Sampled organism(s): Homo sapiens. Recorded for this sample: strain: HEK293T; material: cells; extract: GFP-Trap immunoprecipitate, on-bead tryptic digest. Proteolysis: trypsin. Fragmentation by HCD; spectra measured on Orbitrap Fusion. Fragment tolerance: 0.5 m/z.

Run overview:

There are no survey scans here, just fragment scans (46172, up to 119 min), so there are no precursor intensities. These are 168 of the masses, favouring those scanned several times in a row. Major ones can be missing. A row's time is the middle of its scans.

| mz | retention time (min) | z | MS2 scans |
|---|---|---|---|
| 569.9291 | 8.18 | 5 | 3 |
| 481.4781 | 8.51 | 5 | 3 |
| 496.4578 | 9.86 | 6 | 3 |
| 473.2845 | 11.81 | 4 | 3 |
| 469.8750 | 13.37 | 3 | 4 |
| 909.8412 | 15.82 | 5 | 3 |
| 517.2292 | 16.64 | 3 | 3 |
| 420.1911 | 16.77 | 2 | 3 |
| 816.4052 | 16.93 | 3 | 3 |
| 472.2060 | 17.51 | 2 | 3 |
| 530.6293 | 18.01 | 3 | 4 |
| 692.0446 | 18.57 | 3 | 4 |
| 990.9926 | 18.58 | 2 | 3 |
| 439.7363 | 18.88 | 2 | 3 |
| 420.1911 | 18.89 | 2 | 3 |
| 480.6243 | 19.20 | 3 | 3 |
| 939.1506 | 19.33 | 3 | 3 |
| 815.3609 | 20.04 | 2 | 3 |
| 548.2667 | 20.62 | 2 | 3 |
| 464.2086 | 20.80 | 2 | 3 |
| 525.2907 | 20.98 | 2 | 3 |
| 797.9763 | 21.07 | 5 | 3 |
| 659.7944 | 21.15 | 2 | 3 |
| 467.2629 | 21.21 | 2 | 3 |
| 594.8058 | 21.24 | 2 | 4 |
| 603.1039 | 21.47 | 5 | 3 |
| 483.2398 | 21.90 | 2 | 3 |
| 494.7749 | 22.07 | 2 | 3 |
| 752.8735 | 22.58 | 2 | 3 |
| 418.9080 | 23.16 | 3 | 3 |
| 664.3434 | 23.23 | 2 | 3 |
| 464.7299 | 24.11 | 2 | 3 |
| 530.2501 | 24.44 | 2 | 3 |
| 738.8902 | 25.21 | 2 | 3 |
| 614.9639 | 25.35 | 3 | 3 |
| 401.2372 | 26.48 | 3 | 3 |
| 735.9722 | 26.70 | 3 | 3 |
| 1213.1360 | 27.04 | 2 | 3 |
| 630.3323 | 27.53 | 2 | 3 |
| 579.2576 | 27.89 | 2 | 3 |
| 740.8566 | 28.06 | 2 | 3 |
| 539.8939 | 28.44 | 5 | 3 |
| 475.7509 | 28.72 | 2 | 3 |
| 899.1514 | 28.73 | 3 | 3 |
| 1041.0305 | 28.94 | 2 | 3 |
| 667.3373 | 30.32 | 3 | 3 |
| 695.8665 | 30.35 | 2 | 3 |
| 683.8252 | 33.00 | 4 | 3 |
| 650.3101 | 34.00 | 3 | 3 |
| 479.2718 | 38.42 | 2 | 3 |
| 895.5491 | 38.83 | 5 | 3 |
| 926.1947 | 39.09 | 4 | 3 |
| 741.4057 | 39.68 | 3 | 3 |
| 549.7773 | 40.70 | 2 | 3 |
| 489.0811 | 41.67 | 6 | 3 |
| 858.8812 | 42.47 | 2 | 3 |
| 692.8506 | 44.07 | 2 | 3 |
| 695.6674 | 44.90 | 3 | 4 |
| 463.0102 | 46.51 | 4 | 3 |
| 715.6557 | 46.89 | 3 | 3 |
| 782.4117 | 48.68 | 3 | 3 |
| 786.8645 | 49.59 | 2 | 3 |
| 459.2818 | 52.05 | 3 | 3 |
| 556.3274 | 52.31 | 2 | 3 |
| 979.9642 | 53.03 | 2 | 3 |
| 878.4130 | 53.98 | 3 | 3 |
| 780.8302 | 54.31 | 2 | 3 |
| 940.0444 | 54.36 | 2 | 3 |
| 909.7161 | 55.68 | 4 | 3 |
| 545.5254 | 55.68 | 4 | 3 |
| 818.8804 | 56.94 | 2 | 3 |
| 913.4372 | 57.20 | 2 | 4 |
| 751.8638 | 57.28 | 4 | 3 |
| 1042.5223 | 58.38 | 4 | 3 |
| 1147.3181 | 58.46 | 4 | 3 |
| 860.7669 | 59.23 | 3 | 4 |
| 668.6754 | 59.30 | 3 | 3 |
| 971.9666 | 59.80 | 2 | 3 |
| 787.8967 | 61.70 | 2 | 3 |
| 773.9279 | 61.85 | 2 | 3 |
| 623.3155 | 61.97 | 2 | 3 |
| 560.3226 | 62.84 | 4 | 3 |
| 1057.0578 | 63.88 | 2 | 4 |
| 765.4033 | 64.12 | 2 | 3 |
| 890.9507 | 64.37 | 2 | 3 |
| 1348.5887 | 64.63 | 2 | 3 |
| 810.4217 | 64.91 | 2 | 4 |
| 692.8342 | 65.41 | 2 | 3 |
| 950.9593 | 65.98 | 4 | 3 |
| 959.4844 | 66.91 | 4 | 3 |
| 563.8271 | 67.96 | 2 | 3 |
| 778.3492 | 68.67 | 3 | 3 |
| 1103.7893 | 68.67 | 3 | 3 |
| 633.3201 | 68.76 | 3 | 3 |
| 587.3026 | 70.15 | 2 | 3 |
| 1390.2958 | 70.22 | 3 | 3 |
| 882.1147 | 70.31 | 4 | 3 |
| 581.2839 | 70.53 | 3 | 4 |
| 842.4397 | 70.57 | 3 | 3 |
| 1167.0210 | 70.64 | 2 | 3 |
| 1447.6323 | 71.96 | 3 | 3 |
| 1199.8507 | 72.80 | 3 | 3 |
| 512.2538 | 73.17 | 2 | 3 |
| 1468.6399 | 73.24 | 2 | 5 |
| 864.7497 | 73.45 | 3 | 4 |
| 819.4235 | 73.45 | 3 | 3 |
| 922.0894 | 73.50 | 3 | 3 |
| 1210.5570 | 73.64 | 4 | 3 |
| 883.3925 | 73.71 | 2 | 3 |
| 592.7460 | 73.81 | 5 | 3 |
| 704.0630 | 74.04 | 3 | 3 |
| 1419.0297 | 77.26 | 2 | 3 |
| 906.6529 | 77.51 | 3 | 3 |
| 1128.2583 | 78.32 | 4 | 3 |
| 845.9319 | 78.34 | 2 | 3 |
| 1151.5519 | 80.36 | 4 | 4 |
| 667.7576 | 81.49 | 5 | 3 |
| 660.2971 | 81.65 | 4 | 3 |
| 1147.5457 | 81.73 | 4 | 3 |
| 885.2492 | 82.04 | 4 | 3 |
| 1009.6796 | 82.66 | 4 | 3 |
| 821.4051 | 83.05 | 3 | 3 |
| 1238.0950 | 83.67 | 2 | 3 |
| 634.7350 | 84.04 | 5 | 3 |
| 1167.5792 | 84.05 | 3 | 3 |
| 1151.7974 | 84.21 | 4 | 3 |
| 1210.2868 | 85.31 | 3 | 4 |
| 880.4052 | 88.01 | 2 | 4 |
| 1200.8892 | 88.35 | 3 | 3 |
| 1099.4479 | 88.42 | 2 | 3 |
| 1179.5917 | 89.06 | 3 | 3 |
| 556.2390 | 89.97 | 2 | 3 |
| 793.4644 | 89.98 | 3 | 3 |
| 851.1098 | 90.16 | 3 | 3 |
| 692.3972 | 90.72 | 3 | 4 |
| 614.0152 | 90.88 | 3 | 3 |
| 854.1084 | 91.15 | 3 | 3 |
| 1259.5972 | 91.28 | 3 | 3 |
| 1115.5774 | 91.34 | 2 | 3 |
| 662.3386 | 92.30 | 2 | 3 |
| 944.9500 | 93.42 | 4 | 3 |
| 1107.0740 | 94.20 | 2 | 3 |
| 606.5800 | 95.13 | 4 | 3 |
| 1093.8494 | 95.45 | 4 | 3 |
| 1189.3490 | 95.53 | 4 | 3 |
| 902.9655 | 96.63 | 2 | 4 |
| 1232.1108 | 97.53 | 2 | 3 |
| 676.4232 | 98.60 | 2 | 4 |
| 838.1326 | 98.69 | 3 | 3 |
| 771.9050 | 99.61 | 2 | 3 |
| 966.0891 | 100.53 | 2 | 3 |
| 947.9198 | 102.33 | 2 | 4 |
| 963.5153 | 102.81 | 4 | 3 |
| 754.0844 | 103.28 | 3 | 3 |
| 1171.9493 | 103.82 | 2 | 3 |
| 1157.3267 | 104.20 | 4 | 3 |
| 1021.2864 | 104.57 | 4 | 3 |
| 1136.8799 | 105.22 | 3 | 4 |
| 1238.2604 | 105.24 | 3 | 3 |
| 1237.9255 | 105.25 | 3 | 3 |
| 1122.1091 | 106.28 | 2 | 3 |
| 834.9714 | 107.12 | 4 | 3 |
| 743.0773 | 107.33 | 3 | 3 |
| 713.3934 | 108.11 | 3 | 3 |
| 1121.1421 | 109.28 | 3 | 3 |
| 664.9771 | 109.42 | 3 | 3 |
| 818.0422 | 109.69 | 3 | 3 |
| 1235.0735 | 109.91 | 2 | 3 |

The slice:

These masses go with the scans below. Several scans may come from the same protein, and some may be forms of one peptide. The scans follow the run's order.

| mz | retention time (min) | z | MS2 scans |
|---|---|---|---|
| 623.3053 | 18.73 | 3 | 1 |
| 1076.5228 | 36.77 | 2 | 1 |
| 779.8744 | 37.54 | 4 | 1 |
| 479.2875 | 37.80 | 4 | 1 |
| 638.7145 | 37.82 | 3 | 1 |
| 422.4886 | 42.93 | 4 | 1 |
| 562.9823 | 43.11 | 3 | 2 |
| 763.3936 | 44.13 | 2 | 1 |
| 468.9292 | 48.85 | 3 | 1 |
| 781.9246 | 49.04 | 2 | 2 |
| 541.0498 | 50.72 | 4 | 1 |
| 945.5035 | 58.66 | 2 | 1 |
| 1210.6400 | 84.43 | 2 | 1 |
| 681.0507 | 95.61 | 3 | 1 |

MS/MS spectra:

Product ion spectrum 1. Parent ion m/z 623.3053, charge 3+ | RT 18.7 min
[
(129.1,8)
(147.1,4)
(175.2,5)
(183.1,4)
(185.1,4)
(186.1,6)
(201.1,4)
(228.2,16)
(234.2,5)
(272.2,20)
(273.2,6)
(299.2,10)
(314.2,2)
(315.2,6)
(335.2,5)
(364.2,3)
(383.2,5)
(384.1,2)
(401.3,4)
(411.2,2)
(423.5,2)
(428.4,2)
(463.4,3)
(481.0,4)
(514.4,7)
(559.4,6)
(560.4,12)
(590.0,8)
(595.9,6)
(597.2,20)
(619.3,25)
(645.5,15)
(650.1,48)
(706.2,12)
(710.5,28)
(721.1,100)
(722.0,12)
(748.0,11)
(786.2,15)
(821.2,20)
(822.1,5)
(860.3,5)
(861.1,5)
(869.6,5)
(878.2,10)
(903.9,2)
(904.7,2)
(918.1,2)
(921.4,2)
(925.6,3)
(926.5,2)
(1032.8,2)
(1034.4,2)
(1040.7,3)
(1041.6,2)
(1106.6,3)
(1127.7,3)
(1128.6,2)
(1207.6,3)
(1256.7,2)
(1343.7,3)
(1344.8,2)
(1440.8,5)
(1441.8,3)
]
Assignments: 147.1 -> y1 +K; 234.2 -> y2 +S; 335.2 -> y3 +T; 597.2 -> y5 +YV; 925.6 -> y8 +TAR; 1040.7 -> y9 +D; 1127.7 -> y10 +S; 1256.7 -> y11 +E; 1343.7 -> y12 +S; 1440.8 -> y13 +P; 721.1 -> y13++; 821.2 -> y15++ +AE; 878.2 -> y16++ +N; 228.2 -> b2 +IN; 299.2 -> b3 +A; 129.1 -> y1-H2O; 411.2 -> b4-NH3; 926.5 -> y8 iso1; 1041.6 -> y9 iso1; 1128.6 -> y10 iso1; 1344.8 -> y12 iso1; 1441.8 -> y13 iso1
Proposed peptide: INAEPSESDTARYVTSK (very high)
Source protein: Cytosolic carboxypeptidase 1 (AGTPBP1, Q9UPW5)

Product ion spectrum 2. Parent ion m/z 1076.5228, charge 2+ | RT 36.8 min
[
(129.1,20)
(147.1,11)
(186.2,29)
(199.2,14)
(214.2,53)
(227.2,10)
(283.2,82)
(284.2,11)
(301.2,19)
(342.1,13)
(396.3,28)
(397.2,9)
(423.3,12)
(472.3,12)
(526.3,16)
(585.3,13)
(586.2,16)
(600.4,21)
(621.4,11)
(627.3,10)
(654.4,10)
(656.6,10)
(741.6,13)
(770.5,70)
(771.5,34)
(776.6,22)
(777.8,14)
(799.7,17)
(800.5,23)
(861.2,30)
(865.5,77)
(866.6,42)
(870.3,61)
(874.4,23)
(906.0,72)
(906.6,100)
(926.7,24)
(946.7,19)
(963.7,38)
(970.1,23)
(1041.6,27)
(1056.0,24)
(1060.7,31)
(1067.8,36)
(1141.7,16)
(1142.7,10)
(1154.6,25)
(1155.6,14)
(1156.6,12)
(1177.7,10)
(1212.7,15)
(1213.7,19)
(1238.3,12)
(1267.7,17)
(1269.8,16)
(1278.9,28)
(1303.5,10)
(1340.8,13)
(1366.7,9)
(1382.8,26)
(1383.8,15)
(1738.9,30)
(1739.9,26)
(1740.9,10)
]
Assignments: 147.1 -> y1 +K; 865.5 -> y7; 1154.6 -> y10 +SSD; 1267.7 -> y11 +L; 1738.9 -> y16; 870.3 -> y16++; 926.7 -> y17++ +I; 970.1 -> y18++ +S; 214.2 -> b2 +NV; 301.2 -> b3 +S; 129.1 -> y1-H2O; 283.2 -> b3-H2O; 396.3 -> b4-H2O; 1366.7 -> b14-H2O; 186.2 -> a2; 1067.8 -> prec-H2O++; 866.6 -> y7 iso1; 1739.9 -> y16 iso1
Proposed peptide: NVSIPSSEALSSDPSYNKEK (high)
Source protein: Selenocysteine insertion sequence-binding protein 2 (SECISBP2, Q96T21)

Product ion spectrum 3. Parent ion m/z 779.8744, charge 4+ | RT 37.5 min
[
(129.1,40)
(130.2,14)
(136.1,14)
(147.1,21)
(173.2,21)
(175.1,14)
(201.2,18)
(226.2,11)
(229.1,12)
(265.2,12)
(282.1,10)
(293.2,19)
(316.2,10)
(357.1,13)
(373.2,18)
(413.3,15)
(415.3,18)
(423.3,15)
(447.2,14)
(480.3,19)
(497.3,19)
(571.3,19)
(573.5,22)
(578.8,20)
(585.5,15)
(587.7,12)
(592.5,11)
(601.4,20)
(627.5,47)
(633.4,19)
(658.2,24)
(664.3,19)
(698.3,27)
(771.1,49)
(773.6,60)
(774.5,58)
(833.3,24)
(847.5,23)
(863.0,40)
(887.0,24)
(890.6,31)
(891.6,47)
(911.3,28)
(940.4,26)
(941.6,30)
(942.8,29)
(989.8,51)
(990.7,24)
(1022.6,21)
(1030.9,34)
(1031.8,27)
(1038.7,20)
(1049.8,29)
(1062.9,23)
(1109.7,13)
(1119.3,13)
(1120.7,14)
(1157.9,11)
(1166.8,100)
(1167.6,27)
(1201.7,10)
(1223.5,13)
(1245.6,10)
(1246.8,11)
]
Assignments: none
Proposed peptide: unassigned

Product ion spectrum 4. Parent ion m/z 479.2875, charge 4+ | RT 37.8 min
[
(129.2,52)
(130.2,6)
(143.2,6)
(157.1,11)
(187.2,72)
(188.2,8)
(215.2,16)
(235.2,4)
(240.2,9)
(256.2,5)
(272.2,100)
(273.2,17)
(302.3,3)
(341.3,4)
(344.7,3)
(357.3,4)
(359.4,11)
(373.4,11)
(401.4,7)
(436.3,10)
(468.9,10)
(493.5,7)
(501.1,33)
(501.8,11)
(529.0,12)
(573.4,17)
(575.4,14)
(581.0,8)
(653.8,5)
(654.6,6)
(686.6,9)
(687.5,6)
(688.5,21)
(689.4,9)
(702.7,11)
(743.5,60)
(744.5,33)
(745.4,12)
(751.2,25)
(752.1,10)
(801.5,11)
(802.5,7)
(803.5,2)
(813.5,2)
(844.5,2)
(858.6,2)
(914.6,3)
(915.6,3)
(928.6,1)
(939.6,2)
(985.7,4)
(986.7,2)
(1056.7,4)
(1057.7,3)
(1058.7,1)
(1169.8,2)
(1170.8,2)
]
Assignments: 575.4 -> y6; 688.5 -> y7 +L; 344.7 -> y7++; 801.5 -> y8 +I; 401.4 -> y8++; 914.6 -> y9 +L; 985.7 -> y10 +A; 493.5 -> y10++; 1056.7 -> y11 +A; 529.0 -> y11++; 1169.8 -> y12 +L; 653.8 -> y13++ +H; 436.3 -> y13+++; 702.7 -> y14++ +P; 468.9 -> y14+++; 751.2 -> y15++ +P; 157.1 -> b2 +GV; 256.2 -> b5++ +EKP; 373.4 -> b7++ +PH; 858.6 -> b8 +L; 129.2 -> a2 or y1-H2O; 501.1 -> b10++ or y15+++; 689.4 -> y7 iso1; 802.5 -> y8 iso1; 986.7 -> y10 iso1; 1057.7 -> y11 iso1
Proposed peptide: GVEKPPHLAALILARGGSK (very high)
Source protein: N-acylneuraminate cytidylyltransferase (CMAS, Q8NFW8)

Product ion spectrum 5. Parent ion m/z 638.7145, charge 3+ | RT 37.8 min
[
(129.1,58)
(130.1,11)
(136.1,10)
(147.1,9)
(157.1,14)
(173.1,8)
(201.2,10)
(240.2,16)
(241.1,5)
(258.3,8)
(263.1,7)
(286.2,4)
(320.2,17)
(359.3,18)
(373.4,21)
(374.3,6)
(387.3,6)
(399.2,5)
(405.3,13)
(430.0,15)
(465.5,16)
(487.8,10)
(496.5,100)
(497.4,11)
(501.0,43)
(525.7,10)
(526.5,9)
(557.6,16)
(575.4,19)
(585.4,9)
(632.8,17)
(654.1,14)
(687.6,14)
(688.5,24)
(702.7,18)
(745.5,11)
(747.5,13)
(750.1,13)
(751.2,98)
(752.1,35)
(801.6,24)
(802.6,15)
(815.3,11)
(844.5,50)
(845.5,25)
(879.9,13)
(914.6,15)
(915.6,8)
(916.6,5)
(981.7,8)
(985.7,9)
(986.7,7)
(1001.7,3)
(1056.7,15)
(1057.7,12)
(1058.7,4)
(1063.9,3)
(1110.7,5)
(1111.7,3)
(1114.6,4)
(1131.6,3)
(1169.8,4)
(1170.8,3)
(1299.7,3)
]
Same neutral mass as scan 4, in a different charge state and at about the same time. Shared peaks include scan 4's y8, y9, y10, y11, y12, y13++, y14++ and y15++.
Assignments: 147.1 -> y1 +K; 575.4 -> y6; 688.5 -> y7 +L; 801.6 -> y8 +I; 914.6 -> y9 +L; 985.7 -> y10 +A; 1056.7 -> y11 +A; 1169.8 -> y12 +L; 585.4 -> y12++; 654.1 -> y13++ +H; 702.7 -> y14++ +P; 751.2 -> y15++ +P; 815.3 -> y16++ +K; 879.9 -> y17++ +E; 157.1 -> b2 +GV; 286.2 -> b3 +E; 745.5 -> b7; 373.4 -> b7++; 430.0 -> b8++ +L; 465.5 -> b9++ +A; 501.0 -> b10++ +A; 557.6 -> b11++ +L; 258.3 -> a3; 129.1 -> a2 or y1-H2O; 632.8 -> prec-H2O+++; 802.6 -> y8 iso1; 915.6 -> y9 iso1; 986.7 -> y10 iso1; 1057.7 -> y11 iso1; 1170.8 -> y12 iso1
Proposed peptide: GVEKPPHLAALILARGGSK (very high)
Source protein: N-acylneuraminate cytidylyltransferase (CMAS, Q8NFW8)

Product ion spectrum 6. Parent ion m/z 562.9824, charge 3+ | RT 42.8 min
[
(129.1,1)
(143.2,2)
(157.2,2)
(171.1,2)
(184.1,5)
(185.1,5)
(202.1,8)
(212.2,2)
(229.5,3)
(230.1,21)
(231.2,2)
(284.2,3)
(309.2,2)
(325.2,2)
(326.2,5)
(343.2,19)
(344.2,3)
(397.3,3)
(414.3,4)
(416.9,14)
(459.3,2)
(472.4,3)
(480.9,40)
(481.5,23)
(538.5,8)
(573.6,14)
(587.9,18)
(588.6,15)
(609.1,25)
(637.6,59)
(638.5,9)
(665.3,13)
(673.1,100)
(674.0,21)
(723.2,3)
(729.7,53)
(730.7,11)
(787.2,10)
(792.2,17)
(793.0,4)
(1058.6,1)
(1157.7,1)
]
Assignments: 480.9 -> y8++; 538.5 -> y9++ +D; 587.9 -> y10++ +V; 637.6 -> y11++ +V; 673.1 -> y12++ +A; 729.7 -> y13++ +L; 787.2 -> y14++ +D; 230.1 -> b2 +ND; 343.2 -> b3 +L; 414.3 -> b4 +A; 212.2 -> b2-H2O; 325.2 -> b3-H2O; 326.2 -> b3-NH3; 397.3 -> b4-NH3; 202.1 -> a2
Proposed peptide: NDLAVVDVRIGMTRK (very high)
Source protein: Nucleolin (NCL, P19338)

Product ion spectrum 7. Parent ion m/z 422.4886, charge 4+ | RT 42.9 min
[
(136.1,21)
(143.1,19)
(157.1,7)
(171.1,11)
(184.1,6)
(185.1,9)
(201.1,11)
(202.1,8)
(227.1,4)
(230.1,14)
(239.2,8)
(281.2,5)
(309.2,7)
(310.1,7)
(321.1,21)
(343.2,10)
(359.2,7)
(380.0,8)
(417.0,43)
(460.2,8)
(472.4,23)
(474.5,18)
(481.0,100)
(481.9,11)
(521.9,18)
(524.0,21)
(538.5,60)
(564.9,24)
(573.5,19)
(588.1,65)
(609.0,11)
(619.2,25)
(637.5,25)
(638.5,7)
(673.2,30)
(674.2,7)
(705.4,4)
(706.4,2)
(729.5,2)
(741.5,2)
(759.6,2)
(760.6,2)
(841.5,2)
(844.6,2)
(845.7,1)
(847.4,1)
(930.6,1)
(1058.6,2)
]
The same neutral mass as scan 6, in a different charge state and at about the same time. Shared peaks include scan 6's b2, b3, y8++, y9++, y10++, y11++ and y12++.
Assignments: 705.4 -> y6; 481.0 -> y8++ +VR; 321.1 -> y8+++; 538.5 -> y9++ +D; 359.2 -> y9+++; 588.1 -> y10++ +V; 637.5 -> y11++ +V; 673.2 -> y12++ +A; 230.1 -> b2 +ND; 343.2 -> b3 +L; 844.6 -> y7-NH3; 1058.6 -> y9-NH3; 706.4 -> y6 iso1; 845.7 -> y7-NH3 iso1
Proposed peptide: NDLAVVDVRIGMTRK (very high)
Source protein: Nucleolin (NCL, P19338)

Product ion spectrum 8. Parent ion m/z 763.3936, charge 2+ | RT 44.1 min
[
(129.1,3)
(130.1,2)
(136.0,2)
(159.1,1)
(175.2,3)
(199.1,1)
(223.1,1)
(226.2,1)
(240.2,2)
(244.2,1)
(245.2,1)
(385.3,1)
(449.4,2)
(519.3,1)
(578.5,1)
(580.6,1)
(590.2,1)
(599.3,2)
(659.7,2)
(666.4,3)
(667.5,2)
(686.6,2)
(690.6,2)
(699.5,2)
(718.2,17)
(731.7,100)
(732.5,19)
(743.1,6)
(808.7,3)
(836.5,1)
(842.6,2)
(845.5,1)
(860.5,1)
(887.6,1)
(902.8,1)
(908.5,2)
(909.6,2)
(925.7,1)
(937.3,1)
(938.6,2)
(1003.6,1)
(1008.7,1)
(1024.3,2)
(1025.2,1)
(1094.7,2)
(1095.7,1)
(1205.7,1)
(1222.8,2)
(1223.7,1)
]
Assignments: 175.2 -> y1 +R; 666.4 -> y6; 908.5 -> y8 +LE; 1222.8 -> y11 +QSV; 731.7 -> b6; 860.5 -> b7 +E; 909.6 -> y8 iso1; 1223.7 -> y11 iso1
Proposed peptide: M[+15.9949]RQSVLEGLSFSR (very high)
Source protein: Constitutive coactivator of PPAR-gamma-like protein 1 (FAM120A, Q9NZB2)

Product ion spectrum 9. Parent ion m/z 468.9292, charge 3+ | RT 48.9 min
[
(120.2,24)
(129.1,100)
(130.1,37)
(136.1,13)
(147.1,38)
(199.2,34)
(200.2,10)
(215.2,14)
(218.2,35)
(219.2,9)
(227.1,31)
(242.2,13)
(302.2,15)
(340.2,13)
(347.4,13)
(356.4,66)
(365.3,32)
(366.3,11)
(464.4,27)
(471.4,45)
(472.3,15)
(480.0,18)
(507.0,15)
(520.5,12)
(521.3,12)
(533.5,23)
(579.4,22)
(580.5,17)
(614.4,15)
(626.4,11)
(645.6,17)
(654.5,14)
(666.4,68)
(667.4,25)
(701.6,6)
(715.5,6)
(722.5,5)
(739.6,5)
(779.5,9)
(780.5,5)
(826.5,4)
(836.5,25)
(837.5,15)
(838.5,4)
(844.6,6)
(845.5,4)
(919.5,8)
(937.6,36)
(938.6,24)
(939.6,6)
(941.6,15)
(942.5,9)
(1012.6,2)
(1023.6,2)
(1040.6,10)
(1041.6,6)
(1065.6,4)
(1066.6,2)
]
Assignments: 147.1 -> y1 +K; 218.2 -> y2 +A; 365.3 -> y3 +F; 464.4 -> y4 +V; 579.4 -> y5 +D; 666.4 -> y6 +S; 779.5 -> y7 +I; 836.5 -> y8 +G; 937.6 -> y9 +T; 1065.6 -> y10 +K; 533.5 -> y10++; 654.5 -> y12++ +EL; 227.1 -> b2 +PE; 340.2 -> b3 +L; 626.4 -> b6 +KTG; 739.6 -> b7 +I; 826.5 -> b8 +S; 941.6 -> b9 +D; 471.4 -> b9++; 1040.6 -> b10 +V; 129.1 -> y1-H2O; 919.5 -> y9-H2O; 645.6 -> y12-H2O++; 722.5 -> b7-NH3; 1023.6 -> b10-NH3; 199.2 -> a2; 120.2 -> F immonium; 366.3 -> y3 iso1; 667.4 -> y6 iso1; 780.5 -> y7 iso1; 837.5 -> y8 iso1; 938.6 -> y9 iso1; 942.5 -> b9 iso1; 1041.6 -> b10 iso1; 1066.6 -> y10 iso1
Proposed peptide: PELKTGISDVFAK (very high)
Source protein: Nucleolin (NCL, P19338)

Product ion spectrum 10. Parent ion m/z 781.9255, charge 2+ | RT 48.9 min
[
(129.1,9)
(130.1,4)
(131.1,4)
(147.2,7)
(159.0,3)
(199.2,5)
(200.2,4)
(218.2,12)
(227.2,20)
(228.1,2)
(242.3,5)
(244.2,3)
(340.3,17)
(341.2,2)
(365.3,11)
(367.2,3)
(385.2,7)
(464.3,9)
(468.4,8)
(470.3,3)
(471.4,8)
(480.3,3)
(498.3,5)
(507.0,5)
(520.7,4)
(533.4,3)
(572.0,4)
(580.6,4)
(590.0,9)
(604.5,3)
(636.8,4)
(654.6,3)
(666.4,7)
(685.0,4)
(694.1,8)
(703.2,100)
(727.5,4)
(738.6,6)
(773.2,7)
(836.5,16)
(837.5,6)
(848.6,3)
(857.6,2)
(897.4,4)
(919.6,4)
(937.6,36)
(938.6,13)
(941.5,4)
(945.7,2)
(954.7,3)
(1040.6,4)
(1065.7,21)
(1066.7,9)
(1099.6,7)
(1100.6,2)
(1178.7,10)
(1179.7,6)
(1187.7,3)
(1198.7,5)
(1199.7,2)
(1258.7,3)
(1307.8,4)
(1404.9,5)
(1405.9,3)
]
Compared with scan 9, this peptide measures about 158.07 Da heavier. The peaks in common include scan 9's y2, y3, y4, y6, y8, y9, y10 and y10++. Shifted by that mass: that scan's b2 to 385.2 (b4 here), b3 to 498.3 (b5 here), b7 to 897.4 (b9 here), b9 to 1099.6 (b11 here), b10 to 1198.7 (b12 here).
Assignments: 147.2 -> y1 +K; 218.2 -> y2 +A; 365.3 -> y3 +F; 464.3 -> y4 +V; 666.4 -> y6 +SD; 836.5 -> y8 +GI; 937.6 -> y9 +T; 1065.7 -> y10 +K; 533.4 -> y10++; 1178.7 -> y11 +L; 590.0 -> y11++; 1307.8 -> y12 +E; 1404.9 -> y13 +P; 703.2 -> y13++; 738.6 -> y14++ +A; 159.0 -> b2 +SA; 385.2 -> b4 +PE; 498.3 -> b5 +L; 727.5 -> b7 +KT; 897.4 -> b9 +GI; 1099.6 -> b11 +SD; 1198.7 -> b12 +V; 129.1 -> y1-H2O; 919.6 -> y9-H2O; 367.2 -> b4-H2O; 480.3 -> b5-H2O; 131.1 -> a2; 470.3 -> a5; 837.5 -> y8 iso1; 938.6 -> y9 iso1; 1066.7 -> y10 iso1; 1100.6 -> b11 iso1; 1179.7 -> y11 iso1; 1199.7 -> b12 iso1; 1405.9 -> y13 iso1
Proposed peptide: SAPELKTGISDVFAK (very high)
Source protein: Nucleolin (NCL, P19338)

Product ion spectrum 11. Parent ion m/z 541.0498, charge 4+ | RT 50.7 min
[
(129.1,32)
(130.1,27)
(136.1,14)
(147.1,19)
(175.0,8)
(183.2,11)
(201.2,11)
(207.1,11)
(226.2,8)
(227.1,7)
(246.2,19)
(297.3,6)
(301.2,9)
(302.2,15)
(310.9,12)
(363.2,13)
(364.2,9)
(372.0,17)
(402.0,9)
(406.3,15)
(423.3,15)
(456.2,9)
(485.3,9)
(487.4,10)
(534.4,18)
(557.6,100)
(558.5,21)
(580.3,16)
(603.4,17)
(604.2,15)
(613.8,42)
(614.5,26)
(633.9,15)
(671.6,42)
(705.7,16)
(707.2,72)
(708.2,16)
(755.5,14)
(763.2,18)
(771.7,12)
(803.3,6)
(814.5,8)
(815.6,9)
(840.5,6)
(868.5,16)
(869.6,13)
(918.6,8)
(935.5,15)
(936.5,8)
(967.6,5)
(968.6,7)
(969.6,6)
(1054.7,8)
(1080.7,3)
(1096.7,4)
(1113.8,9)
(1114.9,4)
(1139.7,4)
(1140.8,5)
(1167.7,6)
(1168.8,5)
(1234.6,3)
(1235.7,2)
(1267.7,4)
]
Assignments: 147.1 -> y1 +K; 246.2 -> y2 +V; 1113.8 -> y10; 557.6 -> y10++; 372.0 -> y10+++; 613.8 -> y11++ +I; 671.6 -> y12++ +D; 707.2 -> y13++ +A; 814.5 -> y15++ +SQ; 406.3 -> b3 +KNY; 534.4 -> b4 +Q; 935.5 -> b8; 129.1 -> y1-H2O; 1096.7 -> y10-NH3; 226.2 -> b2-NH3; 603.4 -> b5-H2O; 136.1 -> Y immonium; 936.5 -> b8 iso1; 1114.9 -> y10 iso1
Proposed peptide: KNYQSQADIPIRSPFGIVK (very high)
Source protein: Zinc finger protein 638 (ZNF638, Q14966)

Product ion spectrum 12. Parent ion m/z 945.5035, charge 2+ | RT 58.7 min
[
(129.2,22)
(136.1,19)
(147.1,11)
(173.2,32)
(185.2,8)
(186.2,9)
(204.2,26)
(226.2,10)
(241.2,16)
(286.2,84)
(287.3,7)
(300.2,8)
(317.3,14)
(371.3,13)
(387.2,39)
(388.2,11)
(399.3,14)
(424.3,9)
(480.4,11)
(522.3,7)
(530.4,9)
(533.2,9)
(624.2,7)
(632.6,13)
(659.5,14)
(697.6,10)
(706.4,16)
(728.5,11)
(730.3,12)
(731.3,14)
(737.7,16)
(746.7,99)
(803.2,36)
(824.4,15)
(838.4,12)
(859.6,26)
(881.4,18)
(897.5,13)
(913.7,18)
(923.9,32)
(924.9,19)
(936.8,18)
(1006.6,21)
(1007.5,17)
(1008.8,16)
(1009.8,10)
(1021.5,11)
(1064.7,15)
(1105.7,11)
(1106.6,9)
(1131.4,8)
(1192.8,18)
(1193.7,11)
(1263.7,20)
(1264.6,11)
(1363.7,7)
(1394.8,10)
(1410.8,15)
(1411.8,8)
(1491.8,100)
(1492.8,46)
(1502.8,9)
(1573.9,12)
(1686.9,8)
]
Assignments: 147.1 -> y1 +K; 530.4 -> y4 +RNL; 659.5 -> y5 +E; 1006.6 -> y8 +FAE; 1105.7 -> y9 +V; 1192.8 -> y10 +S; 1394.8 -> y12 +SD; 1491.8 -> y13 +P; 746.7 -> y13++; 803.2 -> y14++ +L; 173.2 -> b2 +TA; 286.2 -> b3 +L; 399.3 -> b4 +L; 129.2 -> y1-H2O; 371.3 -> a4; 859.6 -> y7 or y15++; 936.8 -> prec-H2O++; 1007.5 -> y8 iso1; 1106.6 -> y9 iso1; 1193.7 -> y10 iso1; 1492.8 -> y13 iso1
Proposed peptide: TALLPSDSVFAEERNLK (very high)
Source protein: Zinc finger protein 638 (ZNF638, Q14966)

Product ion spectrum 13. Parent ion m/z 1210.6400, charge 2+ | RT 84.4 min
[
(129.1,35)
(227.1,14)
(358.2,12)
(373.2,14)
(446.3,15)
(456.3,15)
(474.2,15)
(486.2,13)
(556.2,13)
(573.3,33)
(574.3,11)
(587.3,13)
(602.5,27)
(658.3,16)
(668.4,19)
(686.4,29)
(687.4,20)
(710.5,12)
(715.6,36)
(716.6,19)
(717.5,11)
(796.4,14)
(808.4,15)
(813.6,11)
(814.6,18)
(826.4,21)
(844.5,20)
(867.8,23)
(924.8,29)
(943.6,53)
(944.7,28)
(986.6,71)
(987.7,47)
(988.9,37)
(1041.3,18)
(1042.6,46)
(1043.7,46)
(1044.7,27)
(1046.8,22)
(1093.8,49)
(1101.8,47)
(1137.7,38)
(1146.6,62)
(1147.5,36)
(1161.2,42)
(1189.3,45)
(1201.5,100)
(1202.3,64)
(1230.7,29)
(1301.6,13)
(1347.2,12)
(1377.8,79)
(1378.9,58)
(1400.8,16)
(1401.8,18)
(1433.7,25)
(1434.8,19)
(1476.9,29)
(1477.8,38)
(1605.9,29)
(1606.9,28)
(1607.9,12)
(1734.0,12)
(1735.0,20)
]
Assignments: 446.3 -> y4; 602.5 -> y5 +R; 715.6 -> y6 +I; 844.5 -> y7 +E; 986.6 -> y9 +AA; 1101.8 -> y10 +D; 1230.7 -> y11 +E; 1377.8 -> y12 +F; 1476.9 -> y13 +V; 1605.9 -> y14 +E; 1734.0 -> y15 +K; 867.8 -> y15++; 573.3 -> b5; 686.4 -> b6 +L; 814.6 -> b7 +K; 943.6 -> b8 +E; 1042.6 -> b9 +V; 1433.7 -> b12 +FED; 1093.8 -> b19++; 129.1 -> y1-H2O; 556.2 -> b5-NH3; 668.4 -> b6-H2O; 796.4 -> b7-H2O; 1301.6 -> b11-NH3; 658.3 -> a6; 1201.5 -> prec-H2O++; 574.3 -> b5 iso1; 716.6 -> y6 iso1; 944.7 -> b8 iso1; 987.7 -> y9 iso1; 1378.9 -> y12 iso1; 1434.8 -> b12 iso1; 1606.9 -> y14 iso1
Proposed peptide: VTQDELKEVFEDAAEIRLVSK with an M+1 precursor (very high)
Source protein: Nucleolin (NCL, P19338)

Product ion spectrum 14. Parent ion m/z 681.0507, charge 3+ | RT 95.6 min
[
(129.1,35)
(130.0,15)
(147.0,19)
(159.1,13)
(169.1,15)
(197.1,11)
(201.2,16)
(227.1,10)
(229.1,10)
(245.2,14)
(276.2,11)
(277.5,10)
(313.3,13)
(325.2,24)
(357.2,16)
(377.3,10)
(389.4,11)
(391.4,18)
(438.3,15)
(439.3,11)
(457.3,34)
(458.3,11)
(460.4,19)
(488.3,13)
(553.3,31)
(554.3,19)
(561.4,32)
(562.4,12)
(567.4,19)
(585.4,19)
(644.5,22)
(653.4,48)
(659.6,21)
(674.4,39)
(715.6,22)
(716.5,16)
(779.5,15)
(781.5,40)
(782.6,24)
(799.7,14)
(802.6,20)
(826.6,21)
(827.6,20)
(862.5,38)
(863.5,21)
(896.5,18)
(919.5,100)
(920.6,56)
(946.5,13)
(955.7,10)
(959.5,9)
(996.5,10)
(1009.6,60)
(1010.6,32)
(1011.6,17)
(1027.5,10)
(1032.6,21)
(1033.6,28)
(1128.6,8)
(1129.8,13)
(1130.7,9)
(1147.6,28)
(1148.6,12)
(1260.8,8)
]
Assignments: 147.0 -> y1 +K; 276.2 -> y2 +E; 389.4 -> y3 +L; 460.4 -> y4 +A; 561.4 -> y5 +T; 674.4 -> y6 +L; 862.5 -> y8 +GM; 919.5 -> y9 +G; 1032.6 -> y10 +L; 1147.6 -> y11 +D; 1260.8 -> y12 +L; 457.3 -> b4; 229.1 -> b4++; 653.4 -> b6 +PV; 781.5 -> b7 +Q; 391.4 -> b7++; 1009.6 -> b9 +LD; 129.1 -> y1-H2O; 458.3 -> b4 iso1; 562.4 -> y5 iso1; 782.6 -> b7 iso1; 863.5 -> y8 iso1; 920.6 -> y9 iso1; 1010.6 -> b9 iso1; 1148.6 -> y11 iso1
Proposed peptide: KSQLPVQLDLGGMLTALEK (very high)
Source protein: Selenocysteine insertion sequence-binding protein 2 (SECISBP2, Q96T21)

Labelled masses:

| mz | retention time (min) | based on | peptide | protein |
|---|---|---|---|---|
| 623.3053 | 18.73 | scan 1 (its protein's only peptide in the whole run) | INAEPSESDTARYVTSK | AGTPBP1 (rests on one peptide) |
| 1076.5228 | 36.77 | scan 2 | NVSIPSSEALSSDPSYNKEK | SECISBP2 |
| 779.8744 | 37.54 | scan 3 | unassigned | - |
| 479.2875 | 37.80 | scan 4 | GVEKPPHLAALILARGGSK | CMAS |
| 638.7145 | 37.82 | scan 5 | GVEKPPHLAALILARGGSK | CMAS |
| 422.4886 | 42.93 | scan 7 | NDLAVVDVRIGMTRK | NCL |
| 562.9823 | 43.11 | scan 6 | NDLAVVDVRIGMTRK | NCL |
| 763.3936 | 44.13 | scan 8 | M[+15.9949]RQSVLEGLSFSR | FAM120A |
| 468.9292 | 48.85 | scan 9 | PELKTGISDVFAK | NCL |
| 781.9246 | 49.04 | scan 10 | SAPELKTGISDVFAK | NCL |
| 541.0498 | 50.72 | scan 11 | KNYQSQADIPIRSPFGIVK | ZNF638 |
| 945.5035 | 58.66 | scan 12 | TALLPSDSVFAEERNLK | ZNF638 |
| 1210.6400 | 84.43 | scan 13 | VTQDELKEVFEDAAEIRLVSK with an M+1 precursor | NCL |
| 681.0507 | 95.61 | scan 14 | KSQLPVQLDLGGMLTALEK | SECISBP2 |

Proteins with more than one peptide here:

- Scans 2 and 14: 2 peptides of Selenocysteine insertion sequence-binding protein 2 (SECISBP2, Q96T21). These scans cover residues 336-355 and 443-461 of its 854 residues.
- Scans 6, 7, 9, 10 and 13: 4 peptides of Nucleolin (NCL, P19338). These scans cover residues 319-348 and 404-424 of its 710 residues.
- Scans 11 and 12: 2 peptides of Zinc finger protein 638 (ZNF638, Q14966). These scans cover residues 371-389 and 1221-1237 of its 1978 residues.